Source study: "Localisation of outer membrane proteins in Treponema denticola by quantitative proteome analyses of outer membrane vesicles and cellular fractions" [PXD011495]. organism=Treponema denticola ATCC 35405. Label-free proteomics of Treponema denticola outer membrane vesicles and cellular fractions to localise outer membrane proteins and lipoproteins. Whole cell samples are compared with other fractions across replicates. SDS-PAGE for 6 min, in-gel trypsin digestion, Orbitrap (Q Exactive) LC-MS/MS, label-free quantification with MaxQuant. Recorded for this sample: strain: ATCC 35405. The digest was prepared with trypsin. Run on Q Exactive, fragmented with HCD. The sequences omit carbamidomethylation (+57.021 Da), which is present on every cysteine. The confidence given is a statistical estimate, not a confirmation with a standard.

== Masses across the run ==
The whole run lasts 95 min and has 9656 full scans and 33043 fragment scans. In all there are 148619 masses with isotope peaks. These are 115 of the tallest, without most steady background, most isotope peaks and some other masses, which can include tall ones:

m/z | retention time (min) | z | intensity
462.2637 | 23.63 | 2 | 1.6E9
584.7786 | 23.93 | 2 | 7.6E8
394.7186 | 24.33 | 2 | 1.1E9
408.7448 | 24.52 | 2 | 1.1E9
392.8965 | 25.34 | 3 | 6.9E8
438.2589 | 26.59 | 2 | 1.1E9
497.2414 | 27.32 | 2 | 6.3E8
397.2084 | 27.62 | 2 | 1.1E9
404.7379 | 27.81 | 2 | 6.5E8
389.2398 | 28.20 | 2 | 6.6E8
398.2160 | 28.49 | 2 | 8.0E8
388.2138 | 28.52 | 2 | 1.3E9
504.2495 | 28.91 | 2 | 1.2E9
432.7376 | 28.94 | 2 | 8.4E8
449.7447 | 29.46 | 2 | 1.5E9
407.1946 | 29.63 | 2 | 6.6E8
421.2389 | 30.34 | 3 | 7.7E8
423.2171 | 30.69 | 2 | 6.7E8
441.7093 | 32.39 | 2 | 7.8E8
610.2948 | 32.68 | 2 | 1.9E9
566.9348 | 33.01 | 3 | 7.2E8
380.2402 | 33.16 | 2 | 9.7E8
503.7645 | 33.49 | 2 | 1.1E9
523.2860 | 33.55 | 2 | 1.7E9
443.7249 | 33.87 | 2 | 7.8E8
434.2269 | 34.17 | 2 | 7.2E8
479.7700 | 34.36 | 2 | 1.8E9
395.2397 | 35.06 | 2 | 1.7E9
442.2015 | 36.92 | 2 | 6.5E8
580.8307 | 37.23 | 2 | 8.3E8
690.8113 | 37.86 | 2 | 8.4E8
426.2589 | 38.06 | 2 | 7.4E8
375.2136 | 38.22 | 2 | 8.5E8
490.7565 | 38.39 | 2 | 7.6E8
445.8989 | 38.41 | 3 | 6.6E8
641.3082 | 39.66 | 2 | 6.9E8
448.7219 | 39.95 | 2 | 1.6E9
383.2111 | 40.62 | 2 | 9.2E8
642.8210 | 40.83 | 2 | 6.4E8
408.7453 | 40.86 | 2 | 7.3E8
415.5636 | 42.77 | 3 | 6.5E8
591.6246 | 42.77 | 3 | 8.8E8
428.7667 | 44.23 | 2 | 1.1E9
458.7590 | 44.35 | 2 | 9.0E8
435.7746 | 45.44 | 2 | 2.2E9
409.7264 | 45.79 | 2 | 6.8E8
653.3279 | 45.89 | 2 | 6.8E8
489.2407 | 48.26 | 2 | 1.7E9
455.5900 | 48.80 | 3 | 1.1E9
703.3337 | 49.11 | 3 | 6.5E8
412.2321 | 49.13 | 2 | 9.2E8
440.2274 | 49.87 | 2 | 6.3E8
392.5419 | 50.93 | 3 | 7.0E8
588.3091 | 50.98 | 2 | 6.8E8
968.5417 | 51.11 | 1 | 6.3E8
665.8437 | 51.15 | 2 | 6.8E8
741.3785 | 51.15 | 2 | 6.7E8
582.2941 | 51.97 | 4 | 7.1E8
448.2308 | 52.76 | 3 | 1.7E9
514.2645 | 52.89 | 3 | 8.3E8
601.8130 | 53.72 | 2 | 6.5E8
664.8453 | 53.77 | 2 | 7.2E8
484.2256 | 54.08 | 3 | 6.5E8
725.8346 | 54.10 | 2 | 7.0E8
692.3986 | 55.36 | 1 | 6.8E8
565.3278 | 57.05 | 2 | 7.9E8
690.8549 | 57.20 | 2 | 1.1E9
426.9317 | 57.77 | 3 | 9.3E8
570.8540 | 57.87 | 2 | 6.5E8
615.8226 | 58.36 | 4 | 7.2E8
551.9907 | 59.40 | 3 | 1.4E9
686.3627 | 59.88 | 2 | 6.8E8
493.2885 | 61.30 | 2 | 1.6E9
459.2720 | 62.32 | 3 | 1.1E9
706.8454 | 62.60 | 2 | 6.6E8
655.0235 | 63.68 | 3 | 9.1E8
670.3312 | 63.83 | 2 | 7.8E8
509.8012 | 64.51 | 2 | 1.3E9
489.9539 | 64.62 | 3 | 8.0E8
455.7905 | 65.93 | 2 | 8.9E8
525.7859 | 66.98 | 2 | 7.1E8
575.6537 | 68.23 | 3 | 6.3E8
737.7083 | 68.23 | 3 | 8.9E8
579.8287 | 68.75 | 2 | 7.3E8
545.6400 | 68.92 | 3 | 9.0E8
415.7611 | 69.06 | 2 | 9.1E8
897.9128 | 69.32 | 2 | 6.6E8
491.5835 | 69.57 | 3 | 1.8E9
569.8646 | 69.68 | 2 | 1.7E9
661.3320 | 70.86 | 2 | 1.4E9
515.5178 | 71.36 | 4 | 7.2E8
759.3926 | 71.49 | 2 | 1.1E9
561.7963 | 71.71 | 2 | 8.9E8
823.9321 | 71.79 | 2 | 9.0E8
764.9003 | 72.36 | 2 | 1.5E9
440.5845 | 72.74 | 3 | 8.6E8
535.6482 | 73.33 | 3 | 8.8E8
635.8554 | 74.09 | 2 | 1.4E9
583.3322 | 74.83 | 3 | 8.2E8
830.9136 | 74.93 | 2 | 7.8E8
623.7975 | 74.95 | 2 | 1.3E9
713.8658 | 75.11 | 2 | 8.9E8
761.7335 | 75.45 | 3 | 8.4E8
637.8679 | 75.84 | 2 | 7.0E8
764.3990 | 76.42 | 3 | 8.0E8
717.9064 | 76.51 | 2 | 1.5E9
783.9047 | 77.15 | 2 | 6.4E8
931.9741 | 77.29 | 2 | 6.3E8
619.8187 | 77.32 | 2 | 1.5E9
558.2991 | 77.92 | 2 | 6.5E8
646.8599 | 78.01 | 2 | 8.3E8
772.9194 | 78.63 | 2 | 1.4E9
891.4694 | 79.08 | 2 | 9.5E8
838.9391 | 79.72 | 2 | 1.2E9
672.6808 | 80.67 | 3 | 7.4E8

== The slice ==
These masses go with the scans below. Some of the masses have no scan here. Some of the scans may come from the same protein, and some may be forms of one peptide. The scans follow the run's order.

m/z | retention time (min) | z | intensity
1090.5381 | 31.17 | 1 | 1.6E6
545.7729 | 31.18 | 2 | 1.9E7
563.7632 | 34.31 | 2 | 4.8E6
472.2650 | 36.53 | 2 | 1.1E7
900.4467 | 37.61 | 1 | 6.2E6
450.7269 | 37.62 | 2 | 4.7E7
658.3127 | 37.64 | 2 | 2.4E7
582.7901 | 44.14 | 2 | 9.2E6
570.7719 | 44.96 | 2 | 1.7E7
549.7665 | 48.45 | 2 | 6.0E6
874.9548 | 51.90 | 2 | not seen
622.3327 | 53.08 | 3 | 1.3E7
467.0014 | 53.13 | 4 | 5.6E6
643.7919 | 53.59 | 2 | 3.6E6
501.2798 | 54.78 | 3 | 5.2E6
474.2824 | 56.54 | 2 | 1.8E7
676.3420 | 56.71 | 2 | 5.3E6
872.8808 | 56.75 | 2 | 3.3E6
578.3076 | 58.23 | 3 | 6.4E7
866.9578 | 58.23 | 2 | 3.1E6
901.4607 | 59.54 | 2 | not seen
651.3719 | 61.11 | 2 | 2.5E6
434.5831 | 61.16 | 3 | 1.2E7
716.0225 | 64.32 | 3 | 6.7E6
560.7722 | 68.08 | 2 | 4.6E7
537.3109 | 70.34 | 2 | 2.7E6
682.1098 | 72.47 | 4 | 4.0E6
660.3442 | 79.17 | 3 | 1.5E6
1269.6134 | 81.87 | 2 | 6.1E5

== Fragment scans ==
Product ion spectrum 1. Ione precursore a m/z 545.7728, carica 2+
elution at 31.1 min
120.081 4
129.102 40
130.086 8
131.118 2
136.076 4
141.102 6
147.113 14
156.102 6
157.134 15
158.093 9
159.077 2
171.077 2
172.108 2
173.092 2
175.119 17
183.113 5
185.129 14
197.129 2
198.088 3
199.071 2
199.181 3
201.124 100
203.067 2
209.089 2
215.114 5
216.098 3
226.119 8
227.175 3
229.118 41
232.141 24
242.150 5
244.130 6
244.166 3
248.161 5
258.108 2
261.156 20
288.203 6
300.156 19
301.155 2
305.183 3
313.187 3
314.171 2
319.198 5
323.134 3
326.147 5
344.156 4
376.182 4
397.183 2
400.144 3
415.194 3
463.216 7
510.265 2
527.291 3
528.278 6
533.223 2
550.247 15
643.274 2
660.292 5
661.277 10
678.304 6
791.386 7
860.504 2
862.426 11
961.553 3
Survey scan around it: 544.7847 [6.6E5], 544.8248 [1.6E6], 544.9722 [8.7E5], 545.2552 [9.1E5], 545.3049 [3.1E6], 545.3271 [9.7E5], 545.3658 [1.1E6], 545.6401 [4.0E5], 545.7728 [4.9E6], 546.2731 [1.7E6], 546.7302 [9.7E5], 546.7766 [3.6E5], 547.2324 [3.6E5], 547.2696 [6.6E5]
Sequences that fit: {"DIALQSSDNK": 0.99}
Fragment annotation: a2 (201.124), b2 (229.118), y1-H2O (129.102), y2 (261.156), b3 (300.156), y5 (550.247), internal IA-CO (157.134), internal IA (185.129), y1 (147.113), y8 (862.426), y6-NH3 (661.277), y1-NH3 (130.086), y7 (791.386), y4 (463.216), y2-NH3 (244.130), y6 (678.304), y6-H2O (660.292), internal LQ (242.150), y3 (376.182), internal QS (216.098), internal ALQ (313.187), internal QS-H2O (198.088), internal SD (203.067), y5-NH3 (533.223)

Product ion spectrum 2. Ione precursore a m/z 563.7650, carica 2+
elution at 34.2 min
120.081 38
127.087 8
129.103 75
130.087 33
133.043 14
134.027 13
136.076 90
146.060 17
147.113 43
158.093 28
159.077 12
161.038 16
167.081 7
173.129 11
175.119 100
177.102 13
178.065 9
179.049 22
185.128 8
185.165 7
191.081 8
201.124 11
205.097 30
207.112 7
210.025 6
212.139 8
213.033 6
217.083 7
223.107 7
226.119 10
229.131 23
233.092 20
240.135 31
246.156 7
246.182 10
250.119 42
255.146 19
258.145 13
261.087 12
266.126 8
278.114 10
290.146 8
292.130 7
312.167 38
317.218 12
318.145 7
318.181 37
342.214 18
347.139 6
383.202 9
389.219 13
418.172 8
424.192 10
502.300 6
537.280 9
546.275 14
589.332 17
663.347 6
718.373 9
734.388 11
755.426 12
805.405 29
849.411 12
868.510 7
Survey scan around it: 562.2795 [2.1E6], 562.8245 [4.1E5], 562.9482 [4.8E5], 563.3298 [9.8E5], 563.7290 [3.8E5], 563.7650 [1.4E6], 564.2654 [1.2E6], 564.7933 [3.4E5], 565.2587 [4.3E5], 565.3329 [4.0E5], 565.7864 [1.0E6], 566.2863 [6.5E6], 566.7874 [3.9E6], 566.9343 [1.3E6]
Sequences that fit: {"NYDASCVAVK": 0.99}
Fragment annotation: Y immonium (136.076), y1-H2O (129.103), y1 (147.113), a2 (250.119), y1-NH3 (130.087), C(cam) immonium (133.043), y3 (317.218), y8 (849.411), b2-NH3 (261.087), y7 (734.388), y2 (246.182), b2 (278.114), y6 (663.347), internal SCV (347.139)

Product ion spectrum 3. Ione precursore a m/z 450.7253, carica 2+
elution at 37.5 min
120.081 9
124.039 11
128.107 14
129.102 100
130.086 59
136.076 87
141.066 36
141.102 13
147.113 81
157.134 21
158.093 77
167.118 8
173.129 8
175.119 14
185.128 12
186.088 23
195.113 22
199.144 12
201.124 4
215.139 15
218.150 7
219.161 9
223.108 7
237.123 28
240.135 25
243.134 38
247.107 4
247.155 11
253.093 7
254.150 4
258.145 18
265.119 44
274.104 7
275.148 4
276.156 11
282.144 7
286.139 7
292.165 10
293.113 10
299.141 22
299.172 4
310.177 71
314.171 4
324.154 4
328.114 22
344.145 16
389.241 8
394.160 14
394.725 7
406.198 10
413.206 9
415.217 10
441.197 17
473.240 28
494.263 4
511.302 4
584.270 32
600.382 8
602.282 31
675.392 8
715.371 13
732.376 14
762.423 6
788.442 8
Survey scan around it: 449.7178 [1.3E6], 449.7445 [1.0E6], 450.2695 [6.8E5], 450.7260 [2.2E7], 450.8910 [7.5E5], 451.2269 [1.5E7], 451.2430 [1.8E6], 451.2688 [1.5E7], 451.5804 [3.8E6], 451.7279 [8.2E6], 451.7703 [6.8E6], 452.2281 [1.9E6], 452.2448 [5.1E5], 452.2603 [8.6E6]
Sequences that fit: {"NALEYYK": 0.99}
Fragment annotation: y1-H2O (129.102), Y immonium (136.076), y1 (147.113), a2 (158.093), y2 (310.177), y1-NH3 (130.086), internal EY-CO (265.119), internal LE (243.134), y4-H2O (584.270), y4 (602.282), y3 (473.240), b2 (186.088), internal AL-CO (157.134), internal LE-CO (215.139), y5 (715.371), internal AL (185.128), internal LEY (406.198), y2-H2O (292.165), internal EY (293.113), b3-NH3 (282.144), internal ALE (314.171), b3 (299.172)

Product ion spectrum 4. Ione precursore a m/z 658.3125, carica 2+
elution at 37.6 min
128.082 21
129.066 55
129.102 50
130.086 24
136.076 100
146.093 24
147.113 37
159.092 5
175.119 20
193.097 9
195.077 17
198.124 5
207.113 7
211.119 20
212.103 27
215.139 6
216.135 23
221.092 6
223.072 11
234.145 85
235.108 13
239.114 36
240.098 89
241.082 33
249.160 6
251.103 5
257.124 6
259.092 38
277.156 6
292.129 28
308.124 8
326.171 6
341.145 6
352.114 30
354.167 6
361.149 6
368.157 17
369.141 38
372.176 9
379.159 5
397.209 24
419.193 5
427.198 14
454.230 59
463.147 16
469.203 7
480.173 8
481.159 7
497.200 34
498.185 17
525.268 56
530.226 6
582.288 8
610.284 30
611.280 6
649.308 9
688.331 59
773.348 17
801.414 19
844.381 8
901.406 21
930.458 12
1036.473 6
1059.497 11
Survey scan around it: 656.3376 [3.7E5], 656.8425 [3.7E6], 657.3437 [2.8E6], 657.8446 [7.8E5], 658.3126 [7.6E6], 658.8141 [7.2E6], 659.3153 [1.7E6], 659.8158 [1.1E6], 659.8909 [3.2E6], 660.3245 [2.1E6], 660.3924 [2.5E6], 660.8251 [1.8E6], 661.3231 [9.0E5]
Sequences that fit: {"QQEEIYAGYSK": 0.99}
Fragment annotation: Y immonium (136.076), b2-NH3 (240.098), y2 (234.145), y6 (688.331), y4 (454.230), y5 (525.268), internal AG (129.066), y1-H2O (129.102), b3-NH3 (369.141), internal EE (259.092), y1 (147.113), b2-H2O (239.114), b4-H2O (497.200), internal EE-H2O (241.082), b5-H2O (610.284), internal YAG (292.129), y3 (397.209), y1-NH3 (130.086), y2-H2O (216.135), b8-H2O (901.406), y7 (801.414), b6-H2O (773.348), b4-NH3 (498.185), b3-H2O (368.157), internal YA (235.108), y8 (930.458), y9 (1059.497), internal EEI (372.176), precursor-H2O 2+ (649.308), internal GY-CO (193.097), internal GYS (308.124), b7-H2O (844.381), internal YA-CO (207.113), internal EEI-H2O (354.167), b2 (257.124), internal IY-CO (249.160), internal GY (221.092), internal IY (277.156), internal AGYS (379.159), internal YS (251.103)

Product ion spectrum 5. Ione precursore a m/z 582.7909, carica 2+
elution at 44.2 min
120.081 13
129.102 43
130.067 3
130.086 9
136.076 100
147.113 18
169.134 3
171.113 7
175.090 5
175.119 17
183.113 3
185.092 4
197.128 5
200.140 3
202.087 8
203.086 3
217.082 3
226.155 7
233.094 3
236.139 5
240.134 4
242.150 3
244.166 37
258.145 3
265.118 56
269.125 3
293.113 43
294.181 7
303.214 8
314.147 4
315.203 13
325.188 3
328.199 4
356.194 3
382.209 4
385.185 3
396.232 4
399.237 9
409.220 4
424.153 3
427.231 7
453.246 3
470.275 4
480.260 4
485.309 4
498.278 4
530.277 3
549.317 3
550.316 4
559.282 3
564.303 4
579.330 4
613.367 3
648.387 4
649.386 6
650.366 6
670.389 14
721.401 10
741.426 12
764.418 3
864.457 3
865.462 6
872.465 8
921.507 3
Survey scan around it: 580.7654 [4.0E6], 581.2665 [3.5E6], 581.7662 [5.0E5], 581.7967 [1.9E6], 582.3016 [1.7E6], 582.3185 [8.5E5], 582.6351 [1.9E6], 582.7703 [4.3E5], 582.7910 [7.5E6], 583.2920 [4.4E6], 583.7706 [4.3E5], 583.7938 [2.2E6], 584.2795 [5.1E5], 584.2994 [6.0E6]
Sequences that fit: {"YEMAGGAGLAPK": 0.99}
Fragment annotation: Y immonium (136.076), a2 (265.118), b2 (293.113), y1-H2O (129.102), y2 (244.166), y1 (147.113), y8 (670.389), y3 (315.203), y9 (741.426), y1-NH3 (130.086), y10 (872.465), y2-H2O (226.155), internal GL (171.113), internal MA-CO (175.090), y5 (485.309), y7 (613.367), internal MA (203.086), b3 (424.153), internal AGL (242.150)

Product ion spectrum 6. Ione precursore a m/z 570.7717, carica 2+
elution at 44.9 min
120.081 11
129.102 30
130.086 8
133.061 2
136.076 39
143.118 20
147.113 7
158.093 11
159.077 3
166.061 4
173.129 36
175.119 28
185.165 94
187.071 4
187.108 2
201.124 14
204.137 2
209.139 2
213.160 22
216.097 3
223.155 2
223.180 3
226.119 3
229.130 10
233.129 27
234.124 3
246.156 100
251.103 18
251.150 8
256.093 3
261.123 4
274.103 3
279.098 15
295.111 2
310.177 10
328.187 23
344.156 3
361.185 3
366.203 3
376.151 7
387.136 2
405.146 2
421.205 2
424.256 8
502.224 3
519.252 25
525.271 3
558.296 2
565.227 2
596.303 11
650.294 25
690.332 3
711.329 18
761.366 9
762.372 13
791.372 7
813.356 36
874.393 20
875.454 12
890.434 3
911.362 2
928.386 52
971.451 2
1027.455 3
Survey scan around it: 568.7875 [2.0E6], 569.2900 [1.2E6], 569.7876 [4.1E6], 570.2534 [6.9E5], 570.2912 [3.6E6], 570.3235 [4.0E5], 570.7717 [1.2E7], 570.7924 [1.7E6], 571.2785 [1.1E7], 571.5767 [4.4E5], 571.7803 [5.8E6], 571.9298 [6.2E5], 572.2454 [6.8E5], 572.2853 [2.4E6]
Sequences that fit: {"LVDYMGTDAR": 0.99}
Fragment annotation: y2 (246.156), a2 (185.165), y8 (928.386), Y immonium (136.076), y7 (813.356), y1 (175.119), y5 (519.252), y6 (650.294), b3 (328.187), b2 (213.160), internal DY-CO (251.103), internal DY (279.098), y1-NH3 (158.093), b3-H2O (310.177), y2-NH3 (229.130), internal DA (187.071), y9 (1027.455), internal GTD (274.103), y5-NH3 (502.224), internal GTD-H2O (256.093), y3-NH3 (344.156), internal GT (159.077), y3 (361.185), internal MGTD (405.146), y8-NH3 (911.362), internal YM (295.111)

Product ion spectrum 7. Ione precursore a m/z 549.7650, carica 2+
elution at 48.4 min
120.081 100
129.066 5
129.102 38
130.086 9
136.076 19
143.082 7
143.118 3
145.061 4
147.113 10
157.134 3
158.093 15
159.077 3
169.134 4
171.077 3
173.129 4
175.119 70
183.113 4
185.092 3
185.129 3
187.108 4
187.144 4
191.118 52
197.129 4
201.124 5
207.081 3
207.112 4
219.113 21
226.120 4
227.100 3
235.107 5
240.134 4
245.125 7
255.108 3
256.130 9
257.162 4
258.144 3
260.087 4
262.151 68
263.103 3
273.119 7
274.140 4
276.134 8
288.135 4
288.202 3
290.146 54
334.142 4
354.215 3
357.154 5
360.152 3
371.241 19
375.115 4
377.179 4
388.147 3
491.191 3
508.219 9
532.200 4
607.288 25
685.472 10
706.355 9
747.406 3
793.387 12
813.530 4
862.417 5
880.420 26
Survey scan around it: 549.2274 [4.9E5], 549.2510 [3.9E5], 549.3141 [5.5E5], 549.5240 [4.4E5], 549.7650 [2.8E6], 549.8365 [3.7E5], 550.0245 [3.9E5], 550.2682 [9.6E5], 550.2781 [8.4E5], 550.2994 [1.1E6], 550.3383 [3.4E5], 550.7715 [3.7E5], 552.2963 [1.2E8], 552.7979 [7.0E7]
Sequences that fit: {"AFSSVVMDSR": 0.99}
Fragment annotation: F immonium (120.081), y1 (175.119), y2 (262.151), a2 (191.118), y8 (880.420), y5 (607.288), b2 (219.113), y1-NH3 (158.093), y7 (793.387), internal SSV-H2O (256.130), y4 (508.219), y6 (706.355), y2-NH3 (245.125), internal FS (235.107), y8-H2O (862.417), internal SSV (274.140), y3 (377.179), b3-H2O (288.135), internal SV (187.108), internal FS-CO (207.112), y3-NH3 (360.152), y4-NH3 (491.191)

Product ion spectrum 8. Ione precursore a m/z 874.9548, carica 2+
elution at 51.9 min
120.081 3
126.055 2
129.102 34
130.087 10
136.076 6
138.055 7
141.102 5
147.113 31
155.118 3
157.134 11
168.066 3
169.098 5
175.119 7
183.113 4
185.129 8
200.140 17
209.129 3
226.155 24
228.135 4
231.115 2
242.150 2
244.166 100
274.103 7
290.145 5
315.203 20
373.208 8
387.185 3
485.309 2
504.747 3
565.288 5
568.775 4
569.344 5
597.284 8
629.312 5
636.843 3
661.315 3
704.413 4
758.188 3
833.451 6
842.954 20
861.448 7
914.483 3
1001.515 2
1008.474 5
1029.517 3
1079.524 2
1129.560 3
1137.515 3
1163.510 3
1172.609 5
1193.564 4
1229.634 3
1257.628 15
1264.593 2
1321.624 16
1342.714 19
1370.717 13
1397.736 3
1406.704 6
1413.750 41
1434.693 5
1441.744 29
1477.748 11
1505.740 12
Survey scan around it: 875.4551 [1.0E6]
Relative to scan 5, the neutral mass is about 584.33 Da heavier. The peaks in common include that scan's y1, y2, y3 and y5. Moved by the same mass: that scan's b3 to 1008.474 (b8 here).
Sequences that fit: {"AIIDRYEM(ox)AGGAGLAPK": 0.99}
Fragment annotation: y2 (244.166), y1-H2O (129.102), y1 (147.113), b15-CH4SO (1441.744), y2-H2O (226.155), precursor-CH4SO 2+ (842.954), y3 (315.203), b13 (1321.624), b13-CH4SO (1257.628), b14-CH4SO (1370.717), b15 (1505.740), a15 (1477.748), a2 (157.134), y1-NH3 (130.087), b11 2+ (597.284), b2 (185.129), b7 (861.448), Y immonium (136.076), a7 (833.451), internal AP-CO (141.102), internal AP (169.098), b8 (1008.474), b5 (569.344), b11 (1193.564), b10 2+ (568.775), b11-CH4SO (1129.560), b13 2+ (661.315), b8 2+ (504.747), b9 (1079.524), b12 (1264.593), y5 (485.309), internal AGL (242.150)

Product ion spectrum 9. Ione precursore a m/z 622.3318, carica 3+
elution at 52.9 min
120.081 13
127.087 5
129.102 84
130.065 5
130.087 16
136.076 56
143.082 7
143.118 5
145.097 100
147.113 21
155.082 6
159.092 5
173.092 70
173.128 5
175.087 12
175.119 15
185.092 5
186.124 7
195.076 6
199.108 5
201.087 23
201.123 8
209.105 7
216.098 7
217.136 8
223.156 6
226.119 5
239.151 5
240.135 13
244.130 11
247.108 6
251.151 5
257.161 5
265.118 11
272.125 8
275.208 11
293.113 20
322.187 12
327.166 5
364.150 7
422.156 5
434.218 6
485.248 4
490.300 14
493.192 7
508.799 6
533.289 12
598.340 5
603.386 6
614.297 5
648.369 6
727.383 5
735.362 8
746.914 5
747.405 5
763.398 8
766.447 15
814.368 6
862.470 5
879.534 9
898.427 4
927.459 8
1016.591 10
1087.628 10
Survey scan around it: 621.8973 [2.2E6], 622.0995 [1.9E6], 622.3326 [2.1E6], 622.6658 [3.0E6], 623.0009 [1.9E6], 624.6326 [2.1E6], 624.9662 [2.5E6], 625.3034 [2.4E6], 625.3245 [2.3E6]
Sequences that fit: {"TAAEYEIAHIYISQKK": 0.99}
Fragment annotation: a2 (145.097), y1-H2O (129.102), b2 (173.092), Y immonium (136.076), internal AE (201.087), y1 (147.113), internal EY (293.113), y1-NH3 (130.087), y6 (766.447), y4 (490.300), internal IAH (322.187), b3 (244.130), y2 (275.208), internal EY-CO (265.118), y8 (1016.591), y9 (1087.628), y7 (879.534), internal AAE (272.125), internal IS (201.123), internal AEY (364.150), internal AEYE (493.192), internal AH (209.105), internal SQ (216.098), internal AA (143.082), y8 2+ (508.799), y5 (603.386), b2-H2O (155.082), internal HI-CO (223.156), b3-H2O (226.119), internal IS-CO (173.128), internal HI (251.151), y12 2+ (746.914), internal QK (257.161), internal EYE (422.156), internal AHIY (485.248)

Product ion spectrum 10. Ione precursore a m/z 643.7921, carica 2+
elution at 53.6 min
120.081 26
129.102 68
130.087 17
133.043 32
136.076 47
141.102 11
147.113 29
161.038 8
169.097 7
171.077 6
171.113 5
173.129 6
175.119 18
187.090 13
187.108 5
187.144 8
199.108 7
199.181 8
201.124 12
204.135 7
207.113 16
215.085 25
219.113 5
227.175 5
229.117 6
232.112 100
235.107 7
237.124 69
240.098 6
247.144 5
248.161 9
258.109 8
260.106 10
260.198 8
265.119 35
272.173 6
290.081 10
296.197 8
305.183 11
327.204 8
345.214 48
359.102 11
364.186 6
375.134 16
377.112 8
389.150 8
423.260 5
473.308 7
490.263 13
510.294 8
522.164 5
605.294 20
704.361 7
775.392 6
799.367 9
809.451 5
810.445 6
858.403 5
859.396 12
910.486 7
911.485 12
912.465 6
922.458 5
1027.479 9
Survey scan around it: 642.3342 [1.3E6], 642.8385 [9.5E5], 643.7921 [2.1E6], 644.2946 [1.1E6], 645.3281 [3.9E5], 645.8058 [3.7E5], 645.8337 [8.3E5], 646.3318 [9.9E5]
Sequences that fit: {"CVDLCESYIK": 0.99}
Fragment annotation: a2 (232.112), y1-H2O (129.102), Y immonium (136.076), a1 (133.043), y1 (147.113), y1-NH3 (130.087), b3 (375.134), internal CES-H2O (359.102), b2 (260.106), y8 (1027.479), y6 (799.367), y4 (510.294), internal CES (377.112), y2 (260.198), internal DLC (389.150), internal SYI (364.186), y3 (423.260)

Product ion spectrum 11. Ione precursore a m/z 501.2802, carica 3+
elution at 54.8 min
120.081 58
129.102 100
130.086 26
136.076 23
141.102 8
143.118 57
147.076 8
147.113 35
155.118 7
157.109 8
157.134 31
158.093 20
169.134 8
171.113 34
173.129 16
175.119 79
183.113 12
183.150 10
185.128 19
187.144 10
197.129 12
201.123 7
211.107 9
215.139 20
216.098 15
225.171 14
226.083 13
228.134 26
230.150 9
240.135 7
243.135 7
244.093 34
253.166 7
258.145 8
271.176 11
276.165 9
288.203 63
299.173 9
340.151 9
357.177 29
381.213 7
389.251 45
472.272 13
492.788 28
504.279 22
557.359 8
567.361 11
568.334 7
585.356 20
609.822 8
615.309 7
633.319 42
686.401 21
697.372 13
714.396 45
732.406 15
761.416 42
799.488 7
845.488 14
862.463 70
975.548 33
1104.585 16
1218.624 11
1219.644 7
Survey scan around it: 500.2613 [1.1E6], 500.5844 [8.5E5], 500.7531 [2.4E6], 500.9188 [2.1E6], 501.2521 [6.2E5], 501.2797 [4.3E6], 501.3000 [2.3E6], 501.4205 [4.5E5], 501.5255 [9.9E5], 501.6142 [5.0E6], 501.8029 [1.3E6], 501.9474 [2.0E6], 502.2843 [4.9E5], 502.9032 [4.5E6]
Sequences that fit: {"VALNELTKEDLTR": 0.99}
Fragment annotation: y1 (175.119), y7 (862.463), a2 (143.118), y3 (389.251), y6 (761.416), y5 (633.319), b2 (171.113), y8 (975.548), internal LNE (357.177), y4 (504.279), y1-NH3 (158.093), y9 (1104.585), y10 (1218.624), internal ALN (299.173), y2 (276.165), y10 2+ (609.822), y1-H2O (157.109), y5-H2O (615.309), y6 2+ (381.213)

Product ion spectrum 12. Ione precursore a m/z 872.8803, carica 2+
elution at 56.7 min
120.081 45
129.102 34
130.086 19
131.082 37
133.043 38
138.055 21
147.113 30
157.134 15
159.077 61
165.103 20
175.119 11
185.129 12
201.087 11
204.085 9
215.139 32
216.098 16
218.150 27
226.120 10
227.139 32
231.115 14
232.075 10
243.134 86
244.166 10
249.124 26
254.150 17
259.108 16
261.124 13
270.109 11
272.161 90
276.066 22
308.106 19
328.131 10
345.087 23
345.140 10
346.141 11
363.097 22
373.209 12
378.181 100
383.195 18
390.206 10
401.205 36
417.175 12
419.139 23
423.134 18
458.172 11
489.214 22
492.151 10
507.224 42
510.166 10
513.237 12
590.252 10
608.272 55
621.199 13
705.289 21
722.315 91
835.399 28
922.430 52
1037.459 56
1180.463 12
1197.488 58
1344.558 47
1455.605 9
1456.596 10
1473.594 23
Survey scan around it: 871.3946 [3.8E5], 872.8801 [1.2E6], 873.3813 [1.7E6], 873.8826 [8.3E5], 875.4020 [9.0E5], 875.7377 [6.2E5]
Sequences that fit: {"SAIEFCDSINTECAK": 0.99}
Fragment annotation: y3 (378.181), y6 (722.315), b3 (272.161), internal IE (243.134), b2 (159.077), y10 (1197.488), y9 (1037.459), y5 (608.272), y8 (922.430), y11 (1344.558), F immonium (120.081), y4 (507.224), C(cam) immonium (133.043), a2 (131.082), b4 (401.205), y1-H2O (129.102), internal IE-CO (215.139), y1 (147.113), y7 (835.399), y2 (218.150), internal CDS-H2O (345.087), y12 (1473.594), internal CD (276.066), internal CDS (363.097), y4-H2O (489.214), y6-NH3 (705.289), internal FC (308.106), y1-NH3 (130.086), b4-H2O (383.195), internal FCD (423.134), b3-H2O (254.150), internal NT (216.098), internal AI-CO (157.134), internal AI (185.129), a4 (373.209), y10-NH3 (1180.463), internal CA (232.075), a3 (244.166), internal FCDS (510.166), internal IEF (390.206), internal NTE (345.140)

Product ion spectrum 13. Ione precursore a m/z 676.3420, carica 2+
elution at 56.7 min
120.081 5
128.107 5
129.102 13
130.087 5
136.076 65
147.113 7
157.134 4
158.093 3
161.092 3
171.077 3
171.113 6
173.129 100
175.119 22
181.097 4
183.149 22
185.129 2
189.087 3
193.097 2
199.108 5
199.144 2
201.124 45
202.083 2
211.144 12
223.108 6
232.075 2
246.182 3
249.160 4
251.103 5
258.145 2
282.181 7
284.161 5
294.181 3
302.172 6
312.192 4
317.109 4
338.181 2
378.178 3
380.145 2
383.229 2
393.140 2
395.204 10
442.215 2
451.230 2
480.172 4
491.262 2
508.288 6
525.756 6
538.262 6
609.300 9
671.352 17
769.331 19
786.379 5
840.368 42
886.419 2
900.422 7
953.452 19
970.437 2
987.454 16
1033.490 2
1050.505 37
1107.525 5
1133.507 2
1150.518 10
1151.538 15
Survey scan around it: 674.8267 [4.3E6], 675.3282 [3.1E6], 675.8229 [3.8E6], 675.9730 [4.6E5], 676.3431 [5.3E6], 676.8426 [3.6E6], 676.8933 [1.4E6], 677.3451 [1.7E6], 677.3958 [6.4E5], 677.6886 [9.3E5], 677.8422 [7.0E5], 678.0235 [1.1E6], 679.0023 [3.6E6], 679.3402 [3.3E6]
Sequences that fit: {"TVTPLACASFER": 0.90}
Fragment annotation: a2 (173.129), b2 (201.124), y7 (840.368), y9 (1050.505), internal PL-CO (183.149), y1 (175.119), y6 (769.331), y8 (953.452), internal PL (211.144), y5 (609.300), internal PLA (282.181), y9 2+ (525.756), y4 (538.262), internal TP-CO (171.113), b3 (302.172), F immonium (120.081), internal TP (199.108), b3-H2O (284.161), internal TPL (312.192), internal LA-CO (157.134), internal TP-H2O (181.097), y1-NH3 (158.093), internal TPL-H2O (294.181), y3 (451.230), internal LA (185.129), internal AC (232.075), internal TPLA (383.229), internal PLAC (442.215)

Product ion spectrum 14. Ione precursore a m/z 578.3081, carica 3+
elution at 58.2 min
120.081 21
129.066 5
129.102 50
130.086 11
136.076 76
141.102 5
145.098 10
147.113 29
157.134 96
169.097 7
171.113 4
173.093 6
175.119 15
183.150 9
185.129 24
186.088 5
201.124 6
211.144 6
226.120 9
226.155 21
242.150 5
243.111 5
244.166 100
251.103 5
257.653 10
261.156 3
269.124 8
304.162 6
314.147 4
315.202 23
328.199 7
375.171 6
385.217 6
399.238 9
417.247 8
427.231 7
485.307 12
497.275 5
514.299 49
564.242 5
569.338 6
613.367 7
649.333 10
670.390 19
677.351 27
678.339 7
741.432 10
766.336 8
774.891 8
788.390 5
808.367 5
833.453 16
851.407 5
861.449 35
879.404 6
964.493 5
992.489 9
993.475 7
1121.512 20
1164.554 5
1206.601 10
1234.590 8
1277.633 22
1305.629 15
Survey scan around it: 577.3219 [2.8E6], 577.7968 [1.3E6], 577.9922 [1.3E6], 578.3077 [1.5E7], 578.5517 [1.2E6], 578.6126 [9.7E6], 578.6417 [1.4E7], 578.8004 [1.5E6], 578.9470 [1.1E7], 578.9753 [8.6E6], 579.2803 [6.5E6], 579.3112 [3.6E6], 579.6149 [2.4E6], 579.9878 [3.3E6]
Compared with scan 8, the neutral mass is about 15.99 Da lighter. Shared peaks include that scan's b2, b5, b7, y1, y2, y3 and y5. Moved by the same mass: scan 8's b8 to 992.489, b13 to 1305.629.
Sequences that fit: {"AIIDRYEMAGGAGLAPK": 0.99}
Fragment annotation: y2 (244.166), a2 (157.134), Y immonium (136.076), y1-H2O (129.102), b7 (861.449), y1 (147.113), b2 (185.129), y3 (315.202), a13 (1277.633), y2-H2O (226.155), y8 (670.390), a7 (833.453), b13 (1305.629), y5 (485.307), y1-NH3 (130.086), y9 (741.432), b8 (992.489), y15 2+ (774.891), y7 (613.367), internal AP (169.097), internal IDR (385.217), b5 (569.338), internal AG (129.066), a8 (964.493), internal AP-CO (141.102), internal AGL (242.150), internal GGAG (243.111), internal AGG (186.088), internal DRYE (564.242), internal GL (171.113)

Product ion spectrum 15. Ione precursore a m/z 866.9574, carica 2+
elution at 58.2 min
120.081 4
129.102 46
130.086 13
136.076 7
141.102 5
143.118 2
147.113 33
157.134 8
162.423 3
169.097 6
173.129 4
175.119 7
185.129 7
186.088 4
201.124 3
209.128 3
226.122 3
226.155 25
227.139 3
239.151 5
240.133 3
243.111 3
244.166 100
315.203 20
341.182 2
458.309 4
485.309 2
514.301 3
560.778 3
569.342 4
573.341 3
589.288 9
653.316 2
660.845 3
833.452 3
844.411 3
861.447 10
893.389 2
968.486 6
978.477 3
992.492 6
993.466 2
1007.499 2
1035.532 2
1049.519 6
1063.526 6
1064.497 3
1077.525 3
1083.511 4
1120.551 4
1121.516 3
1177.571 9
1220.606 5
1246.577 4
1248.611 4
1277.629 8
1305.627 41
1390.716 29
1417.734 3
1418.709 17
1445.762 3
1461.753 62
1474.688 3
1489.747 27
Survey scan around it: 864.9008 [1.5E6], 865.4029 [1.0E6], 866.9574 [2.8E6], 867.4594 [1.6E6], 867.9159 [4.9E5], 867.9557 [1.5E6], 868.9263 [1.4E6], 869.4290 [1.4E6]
Same neutral mass as scan 14, at another charge and at about the same time. Recurring here: that scan's b5, b7, b8, b13, y1, y2, y3 and y5.
Sequences that fit: {"AIIDRYEMAGGAGLAPK": 0.99}
Fragment annotation: y2 (244.166), a15 (1461.753), y1-H2O (129.102), b13 (1305.627), y1 (147.113), a14 (1390.716), b15 (1489.747), y2-H2O (226.155), y3 (315.203), b14 (1418.709), y1-NH3 (130.086), b7 (861.447), b11 2+ (589.288), b11 (1177.571), a2 (157.134), a13 (1277.629), b2 (185.129), Y immonium (136.076), internal AP (169.097), b9 (1063.526), b8 (992.492), internal AP-CO (141.102), a12 (1220.606), internal AGG (186.088), b10 (1120.551), b5 (569.342), b12 (1248.611), y2-NH3 (227.139), internal GGAG (243.111), b10 2+ (560.778), y13 2+ (660.845), a7 (833.452), y5 (485.309), b13 2+ (653.316), a9 (1035.532)
Further peaks fit a co-eluting peptide: MKDLYDYQYPIER (2+, m/z 867.41): y1 (175.119), y4 (514.301), y7 (968.486), y8 (1083.511), y9 (1246.577), y11 (1474.688)

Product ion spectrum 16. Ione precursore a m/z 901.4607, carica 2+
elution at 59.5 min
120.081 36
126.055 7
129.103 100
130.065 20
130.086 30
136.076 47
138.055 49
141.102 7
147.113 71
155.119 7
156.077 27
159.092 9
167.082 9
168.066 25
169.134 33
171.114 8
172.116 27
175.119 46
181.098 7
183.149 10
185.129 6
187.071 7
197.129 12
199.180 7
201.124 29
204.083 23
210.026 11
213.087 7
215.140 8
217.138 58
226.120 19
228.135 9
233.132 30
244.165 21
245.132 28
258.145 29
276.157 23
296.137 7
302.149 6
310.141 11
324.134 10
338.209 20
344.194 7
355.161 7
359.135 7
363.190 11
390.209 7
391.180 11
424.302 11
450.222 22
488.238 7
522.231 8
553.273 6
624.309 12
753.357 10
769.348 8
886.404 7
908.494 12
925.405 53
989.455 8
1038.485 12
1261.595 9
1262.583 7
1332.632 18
Sequences that fit: unassigned

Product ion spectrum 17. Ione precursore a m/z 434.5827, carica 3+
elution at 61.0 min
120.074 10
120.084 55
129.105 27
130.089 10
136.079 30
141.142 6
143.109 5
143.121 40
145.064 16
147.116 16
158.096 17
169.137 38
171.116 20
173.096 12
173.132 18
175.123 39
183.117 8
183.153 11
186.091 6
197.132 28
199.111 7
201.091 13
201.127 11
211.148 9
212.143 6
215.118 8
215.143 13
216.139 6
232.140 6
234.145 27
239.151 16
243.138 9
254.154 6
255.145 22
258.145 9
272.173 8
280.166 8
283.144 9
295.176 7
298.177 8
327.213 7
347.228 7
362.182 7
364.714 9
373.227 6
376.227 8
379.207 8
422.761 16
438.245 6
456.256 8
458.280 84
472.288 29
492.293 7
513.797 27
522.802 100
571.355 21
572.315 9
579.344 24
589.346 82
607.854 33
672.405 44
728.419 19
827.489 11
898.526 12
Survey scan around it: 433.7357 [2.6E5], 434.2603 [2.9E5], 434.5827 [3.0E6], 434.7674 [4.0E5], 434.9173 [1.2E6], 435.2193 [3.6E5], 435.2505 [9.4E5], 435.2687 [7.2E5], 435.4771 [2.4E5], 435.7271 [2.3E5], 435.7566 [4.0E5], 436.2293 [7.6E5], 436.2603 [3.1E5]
Sequences that fit: {"SGLEAVRPLFGR": 0.99}
Fragment annotation: y9 2+ (522.802), y8 2+ (458.280), y5 (589.346), y11 2+ (607.854), y9-H2O 2+ (513.797), y10 2+ (579.344), y6-NH3 (728.419), y7 2+ (422.761), y8-NH3 (898.526), y7-NH3 (827.489), y6-NH3 2+ (364.714), b3 (258.145), y5-NH3 (572.315), y3 (379.207), internal EAVR (456.256), y3-NH3 (362.182), internal AVR (327.213), y5 2+ (295.176), y4 (492.293), y6 2+ (373.227), y2 (232.140)

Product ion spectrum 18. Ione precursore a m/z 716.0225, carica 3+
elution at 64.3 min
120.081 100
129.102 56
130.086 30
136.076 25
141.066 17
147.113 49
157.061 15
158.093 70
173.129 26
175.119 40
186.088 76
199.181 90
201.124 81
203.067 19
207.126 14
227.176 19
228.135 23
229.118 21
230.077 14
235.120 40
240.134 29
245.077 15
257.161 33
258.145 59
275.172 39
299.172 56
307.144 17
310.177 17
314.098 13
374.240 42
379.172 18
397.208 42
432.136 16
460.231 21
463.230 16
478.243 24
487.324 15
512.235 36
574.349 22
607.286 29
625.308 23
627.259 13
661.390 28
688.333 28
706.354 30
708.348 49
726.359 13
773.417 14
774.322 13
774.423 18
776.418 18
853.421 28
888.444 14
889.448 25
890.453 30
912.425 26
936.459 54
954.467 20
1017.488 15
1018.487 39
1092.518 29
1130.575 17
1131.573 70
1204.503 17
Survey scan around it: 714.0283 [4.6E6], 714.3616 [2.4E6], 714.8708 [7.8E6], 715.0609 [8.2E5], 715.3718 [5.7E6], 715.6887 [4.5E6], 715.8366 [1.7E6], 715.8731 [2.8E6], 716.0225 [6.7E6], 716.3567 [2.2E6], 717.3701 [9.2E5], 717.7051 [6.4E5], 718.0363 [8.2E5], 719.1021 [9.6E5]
Sequences that fit: {"DIPHGSVFTVSDNDSSLVQK picked at isotope +1": 0.99}
Fragment annotation: F immonium (120.081), a2 (201.124), y2-NH3 (258.145), y1-H2O (129.102), b9-H2O (936.459), y1 (147.113), y3 (374.240), y2 (275.172), y2-H2O (257.161), y1-NH3 (130.086), b7 (706.354), y8 (890.453), b6 (607.286), y10 (1092.518), y6 (661.390), b8 (853.421), internal PHGSV (478.243), internal PHGSVF (625.308), b2 (229.118), b9 (954.467), y7 (776.418), internal PHGS (379.172), b4 (463.230), internal SDND (432.136), y4 (487.324)

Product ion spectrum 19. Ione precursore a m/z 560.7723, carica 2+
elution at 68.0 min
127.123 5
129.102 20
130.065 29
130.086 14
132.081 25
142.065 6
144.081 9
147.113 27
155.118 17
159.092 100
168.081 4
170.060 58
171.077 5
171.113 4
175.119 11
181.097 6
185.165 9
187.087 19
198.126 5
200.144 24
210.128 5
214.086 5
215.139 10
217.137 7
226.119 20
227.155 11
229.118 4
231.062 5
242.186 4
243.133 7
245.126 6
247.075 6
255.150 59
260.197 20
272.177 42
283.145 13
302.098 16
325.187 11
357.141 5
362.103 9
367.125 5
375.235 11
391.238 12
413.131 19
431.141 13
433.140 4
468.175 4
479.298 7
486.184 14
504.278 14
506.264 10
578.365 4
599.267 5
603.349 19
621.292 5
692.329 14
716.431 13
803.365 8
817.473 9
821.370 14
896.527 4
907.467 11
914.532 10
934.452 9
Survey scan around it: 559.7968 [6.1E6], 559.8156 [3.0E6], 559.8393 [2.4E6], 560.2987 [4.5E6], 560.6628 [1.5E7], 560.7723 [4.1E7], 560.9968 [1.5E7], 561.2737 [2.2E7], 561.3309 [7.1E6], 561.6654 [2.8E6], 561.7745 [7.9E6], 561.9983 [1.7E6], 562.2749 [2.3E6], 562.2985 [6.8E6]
Sequences that fit: {"WLEADDMLK": 0.99}
Fragment annotation: W immonium (159.092), a2 (272.177), y1 (147.113), y1-H2O (129.102), y2 (260.197), internal ADD (302.098), y6 (692.329), y1-NH3 (130.086), y7 (821.370), internal EADD (431.141), y3 (391.238), y4 (506.264), y8 (934.452), internal DDM (362.103), y7-H2O (803.365), y4-NH3 2+ (245.126), y5 (621.292), internal ADDM (433.140), y2-H2O (242.186)

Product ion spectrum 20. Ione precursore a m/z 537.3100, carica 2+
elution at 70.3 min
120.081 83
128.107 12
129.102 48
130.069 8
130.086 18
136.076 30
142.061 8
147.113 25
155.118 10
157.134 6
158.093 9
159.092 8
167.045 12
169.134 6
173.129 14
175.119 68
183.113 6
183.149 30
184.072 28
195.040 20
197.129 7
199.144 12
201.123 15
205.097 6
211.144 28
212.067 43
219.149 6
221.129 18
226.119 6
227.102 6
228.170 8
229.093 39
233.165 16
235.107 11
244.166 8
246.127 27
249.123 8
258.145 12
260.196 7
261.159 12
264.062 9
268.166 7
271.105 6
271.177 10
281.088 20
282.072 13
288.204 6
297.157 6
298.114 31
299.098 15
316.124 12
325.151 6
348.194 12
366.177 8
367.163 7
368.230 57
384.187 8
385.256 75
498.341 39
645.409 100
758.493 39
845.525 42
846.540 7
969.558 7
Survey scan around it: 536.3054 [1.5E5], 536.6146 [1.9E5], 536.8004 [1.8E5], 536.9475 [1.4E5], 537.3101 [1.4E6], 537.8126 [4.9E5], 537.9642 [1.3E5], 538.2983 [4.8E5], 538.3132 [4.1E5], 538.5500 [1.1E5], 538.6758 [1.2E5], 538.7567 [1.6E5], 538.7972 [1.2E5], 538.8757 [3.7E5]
Sequences that fit: {"NNSLFIPLR": 0.99}
Fragment annotation: y5 (645.409), F immonium (120.081), y3 (385.256), y1 (175.119), y3-NH3 (368.230), b2-NH3 (212.067), y7 (845.525), y4 (498.341), y6 (758.493), b2 (229.093), b3-H2O (298.114), internal IP-CO (183.149), internal IP (211.144), internal LF-CO (233.165), b3-NH3 (299.098), internal SL (201.123), internal SL-CO (173.129), b3 (316.124), internal SLF (348.194), internal LF (261.159), y2-NH3 (271.177), y1-NH3 (158.093), internal SL-H2O (183.113), y2 (288.204)

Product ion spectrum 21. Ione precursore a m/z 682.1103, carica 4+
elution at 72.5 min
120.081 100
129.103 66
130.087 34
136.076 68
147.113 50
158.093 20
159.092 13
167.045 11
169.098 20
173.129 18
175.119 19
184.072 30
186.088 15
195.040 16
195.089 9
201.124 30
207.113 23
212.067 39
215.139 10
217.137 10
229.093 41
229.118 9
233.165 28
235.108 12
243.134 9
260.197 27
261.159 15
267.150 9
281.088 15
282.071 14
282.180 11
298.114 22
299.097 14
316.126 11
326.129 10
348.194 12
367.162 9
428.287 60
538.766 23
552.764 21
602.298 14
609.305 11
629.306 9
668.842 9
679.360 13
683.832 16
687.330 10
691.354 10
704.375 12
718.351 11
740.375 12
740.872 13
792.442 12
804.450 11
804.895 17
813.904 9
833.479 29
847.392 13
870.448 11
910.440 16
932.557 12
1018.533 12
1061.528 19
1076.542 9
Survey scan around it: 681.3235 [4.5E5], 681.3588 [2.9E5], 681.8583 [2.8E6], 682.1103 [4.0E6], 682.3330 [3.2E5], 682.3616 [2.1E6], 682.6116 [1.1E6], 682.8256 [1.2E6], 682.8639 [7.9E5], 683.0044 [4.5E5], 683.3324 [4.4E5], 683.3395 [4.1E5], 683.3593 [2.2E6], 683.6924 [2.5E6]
Sequences that fit: {"NNSLFIPLRGENQDGHVYIEPALK picked at isotope +1": 0.90}
Fragment annotation: F immonium (120.081), Y immonium (136.076), y1-H2O (129.103), y4 (428.287), y1 (147.113), b2 (229.093), b2-NH3 (212.067), y1-NH3 (130.087), internal SL (201.124), y7 (833.479), internal LF-CO (233.165), y2 (260.197), b3-H2O (298.114), internal PA (169.098), internal SL-CO (173.129), internal LF (261.159), b3-NH3 (299.097), y18 3+ (679.360), y18 2+ (1018.533), internal SLF (348.194), b3 (316.126), internal PAL (282.180), internal IE-CO (215.139), internal GH (195.089), internal IE (243.134)

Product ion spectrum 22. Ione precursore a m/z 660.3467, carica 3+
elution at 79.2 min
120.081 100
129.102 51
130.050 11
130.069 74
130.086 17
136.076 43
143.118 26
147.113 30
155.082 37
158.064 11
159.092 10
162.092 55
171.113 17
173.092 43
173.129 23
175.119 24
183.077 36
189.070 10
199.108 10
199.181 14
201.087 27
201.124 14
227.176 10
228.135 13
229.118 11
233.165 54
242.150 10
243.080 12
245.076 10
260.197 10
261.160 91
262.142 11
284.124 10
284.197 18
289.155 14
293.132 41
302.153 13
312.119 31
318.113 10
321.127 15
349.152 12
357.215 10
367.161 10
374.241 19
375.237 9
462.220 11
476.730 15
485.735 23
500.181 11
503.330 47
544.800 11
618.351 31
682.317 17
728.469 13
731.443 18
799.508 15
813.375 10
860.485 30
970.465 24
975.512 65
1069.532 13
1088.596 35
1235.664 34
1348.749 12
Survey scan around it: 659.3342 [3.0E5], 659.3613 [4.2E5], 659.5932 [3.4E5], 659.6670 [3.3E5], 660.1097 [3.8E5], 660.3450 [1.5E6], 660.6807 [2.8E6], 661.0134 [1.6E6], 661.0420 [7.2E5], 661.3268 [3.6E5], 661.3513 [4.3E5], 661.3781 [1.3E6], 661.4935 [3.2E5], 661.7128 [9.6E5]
Sequences that fit: {"EAEMGIIFIDEIDKISR": 0.99}
Fragment annotation: F immonium (120.081), y8 (975.512), y4 (503.330), a2 (173.092), b2-H2O (183.077), y9 (1088.596), y10 (1235.664), b3-H2O (312.119), y7 (860.485), b2 (201.087), y1 (175.119), y6 (731.443), internal GII (284.197), internal MGI (302.153), y11 (1348.749), y9 2+ (544.800), b5-H2O (500.181), internal EMG (318.113), internal IDK (357.215), y3 (375.237)

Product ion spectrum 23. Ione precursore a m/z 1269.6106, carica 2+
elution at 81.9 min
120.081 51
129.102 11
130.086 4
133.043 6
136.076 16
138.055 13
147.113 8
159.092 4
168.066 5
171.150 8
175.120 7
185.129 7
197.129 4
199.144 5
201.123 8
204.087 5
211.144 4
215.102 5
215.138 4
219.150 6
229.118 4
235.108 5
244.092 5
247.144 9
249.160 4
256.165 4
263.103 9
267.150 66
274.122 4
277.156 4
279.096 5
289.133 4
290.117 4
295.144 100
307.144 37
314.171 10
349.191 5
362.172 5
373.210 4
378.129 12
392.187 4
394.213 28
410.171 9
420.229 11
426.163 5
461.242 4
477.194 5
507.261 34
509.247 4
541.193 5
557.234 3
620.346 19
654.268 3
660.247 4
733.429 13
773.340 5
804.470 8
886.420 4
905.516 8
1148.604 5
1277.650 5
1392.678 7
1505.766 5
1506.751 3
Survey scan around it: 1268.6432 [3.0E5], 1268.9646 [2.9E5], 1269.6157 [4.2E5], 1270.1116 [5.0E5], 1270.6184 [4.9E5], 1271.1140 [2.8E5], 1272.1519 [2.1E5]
Sequences that fit: {"FFVVDFDYLDENETALLSLCK": 0.99}
Fragment annotation: b2 (295.144), a2 (267.150), F immonium (120.081), y2 (307.144), y4 (507.261), b3 (394.213), y5 (620.346), Y immonium (136.076), y6 (733.429), internal DFD (378.129), y3 (420.229), y1-H2O (129.102), internal VVD (314.171), internal DF (263.103), internal FV (247.144), y1 (147.113), internal VV-CO (171.150), internal LS (201.123), y8 (905.516), y7 (804.470), internal AL (185.129), y12 (1392.678), internal FV-CO (219.150), C(cam) immonium (133.043), internal VDF (362.172), internal VV (199.144), internal VD (215.102), internal DF-CO (235.108), y13 (1505.766), y10 (1148.604), internal DY (279.096), internal DFDY (541.193), internal EN (244.092), y11 (1277.650), y2-NH3 (290.117), internal LD (229.118), internal YL-CO (249.160), internal LC (274.122), y2-H2O (289.133), y1-NH3 (130.086), internal FVVD (461.242), internal YL (277.156)

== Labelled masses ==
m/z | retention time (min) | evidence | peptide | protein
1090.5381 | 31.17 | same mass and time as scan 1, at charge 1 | DIALQSSDNK | thyX
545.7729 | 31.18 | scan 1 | DIALQSSDNK | thyX
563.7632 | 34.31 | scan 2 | NYDASCVAVK | murF
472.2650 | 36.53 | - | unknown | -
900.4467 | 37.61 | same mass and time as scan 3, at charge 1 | NALEYYK | Lipoprotein, putative (Q73KS0)
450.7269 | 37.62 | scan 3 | NALEYYK | Lipoprotein, putative (Q73KS0)
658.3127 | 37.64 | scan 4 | QQEEIYAGYSK | thyX
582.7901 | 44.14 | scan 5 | YEMAGGAGLAPK | Lipoprotein, putative (Q73KS0)
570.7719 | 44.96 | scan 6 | LVDYMGTDAR | thyX
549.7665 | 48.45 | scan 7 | AFSSVVMDSR | murF
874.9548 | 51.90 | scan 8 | AIIDRYEM(ox)AGGAGLAPK | Lipoprotein, putative (Q73KS0)
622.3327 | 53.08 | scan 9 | TAAEYEIAHIYISQKK | Lipoprotein, putative (Q73KS0)
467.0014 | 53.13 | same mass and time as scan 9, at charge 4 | TAAEYEIAHIYISQKK | Lipoprotein, putative (Q73KS0)
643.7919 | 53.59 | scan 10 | CVDLCESYIK | clpX
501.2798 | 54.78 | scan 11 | VALNELTKEDLTR | clpX
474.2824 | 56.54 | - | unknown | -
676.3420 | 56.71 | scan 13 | TVTPLACASFER | thyX
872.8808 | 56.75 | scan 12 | SAIEFCDSINTECAK | murF
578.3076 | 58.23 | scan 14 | AIIDRYEMAGGAGLAPK | Lipoprotein, putative (Q73KS0)
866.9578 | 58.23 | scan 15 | AIIDRYEMAGGAGLAPK | Lipoprotein, putative (Q73KS0)
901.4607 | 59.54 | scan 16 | unknown | -
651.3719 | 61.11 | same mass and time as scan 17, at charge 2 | SGLEAVRPLFGR | murF
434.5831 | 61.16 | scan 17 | SGLEAVRPLFGR | murF
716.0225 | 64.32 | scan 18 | DIPHGSVFTVSDNDSSLVQK picked at isotope +1 | murF
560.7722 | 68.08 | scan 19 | WLEADDMLK | Lipoprotein, putative (Q73KS0)
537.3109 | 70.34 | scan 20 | NNSLFIPLR | murF
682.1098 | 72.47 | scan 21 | NNSLFIPLRGENQDGHVYIEPALK picked at isotope +1 | murF
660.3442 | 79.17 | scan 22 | EAEMGIIFIDEIDKISR | clpX
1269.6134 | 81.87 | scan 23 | FFVVDFDYLDENETALLSLCK | murF

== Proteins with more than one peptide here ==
- Scans 1, 4, 6 and 13: 4 peptides of Flavin-dependent thymidylate synthase (thyX, Q73QY2). These scans cover residues 15-24, 107-116, 139-149 and 210-221 of its 266 residues.
- Scans 2, 7, 12, 17, 18, 20, 21 and 23: 8 peptides of UDP-N-acetylmuramoyl-tripeptide--D-alanyl-D-alanine ligase (murF, Q73NF3). These scans cover residues 37-46, 50-73, 78-108, 256-275, 325-336 and 360-374 of its 476 residues.
- Scans 3, 5, 8, 9, 14, 15 and 19: 5 peptides of Lipoprotein, putative (TDE_2147, Q73KS0). These scans cover residues 60-66 and 80-121 of its 153 residues.
- Scans 10, 11 and 22: 3 peptides of ATP-dependent Clp protease ATP-binding subunit ClpX (clpX, Q73M37). These scans cover residues 38-47, 172-188 and 307-319 of its 415 residues.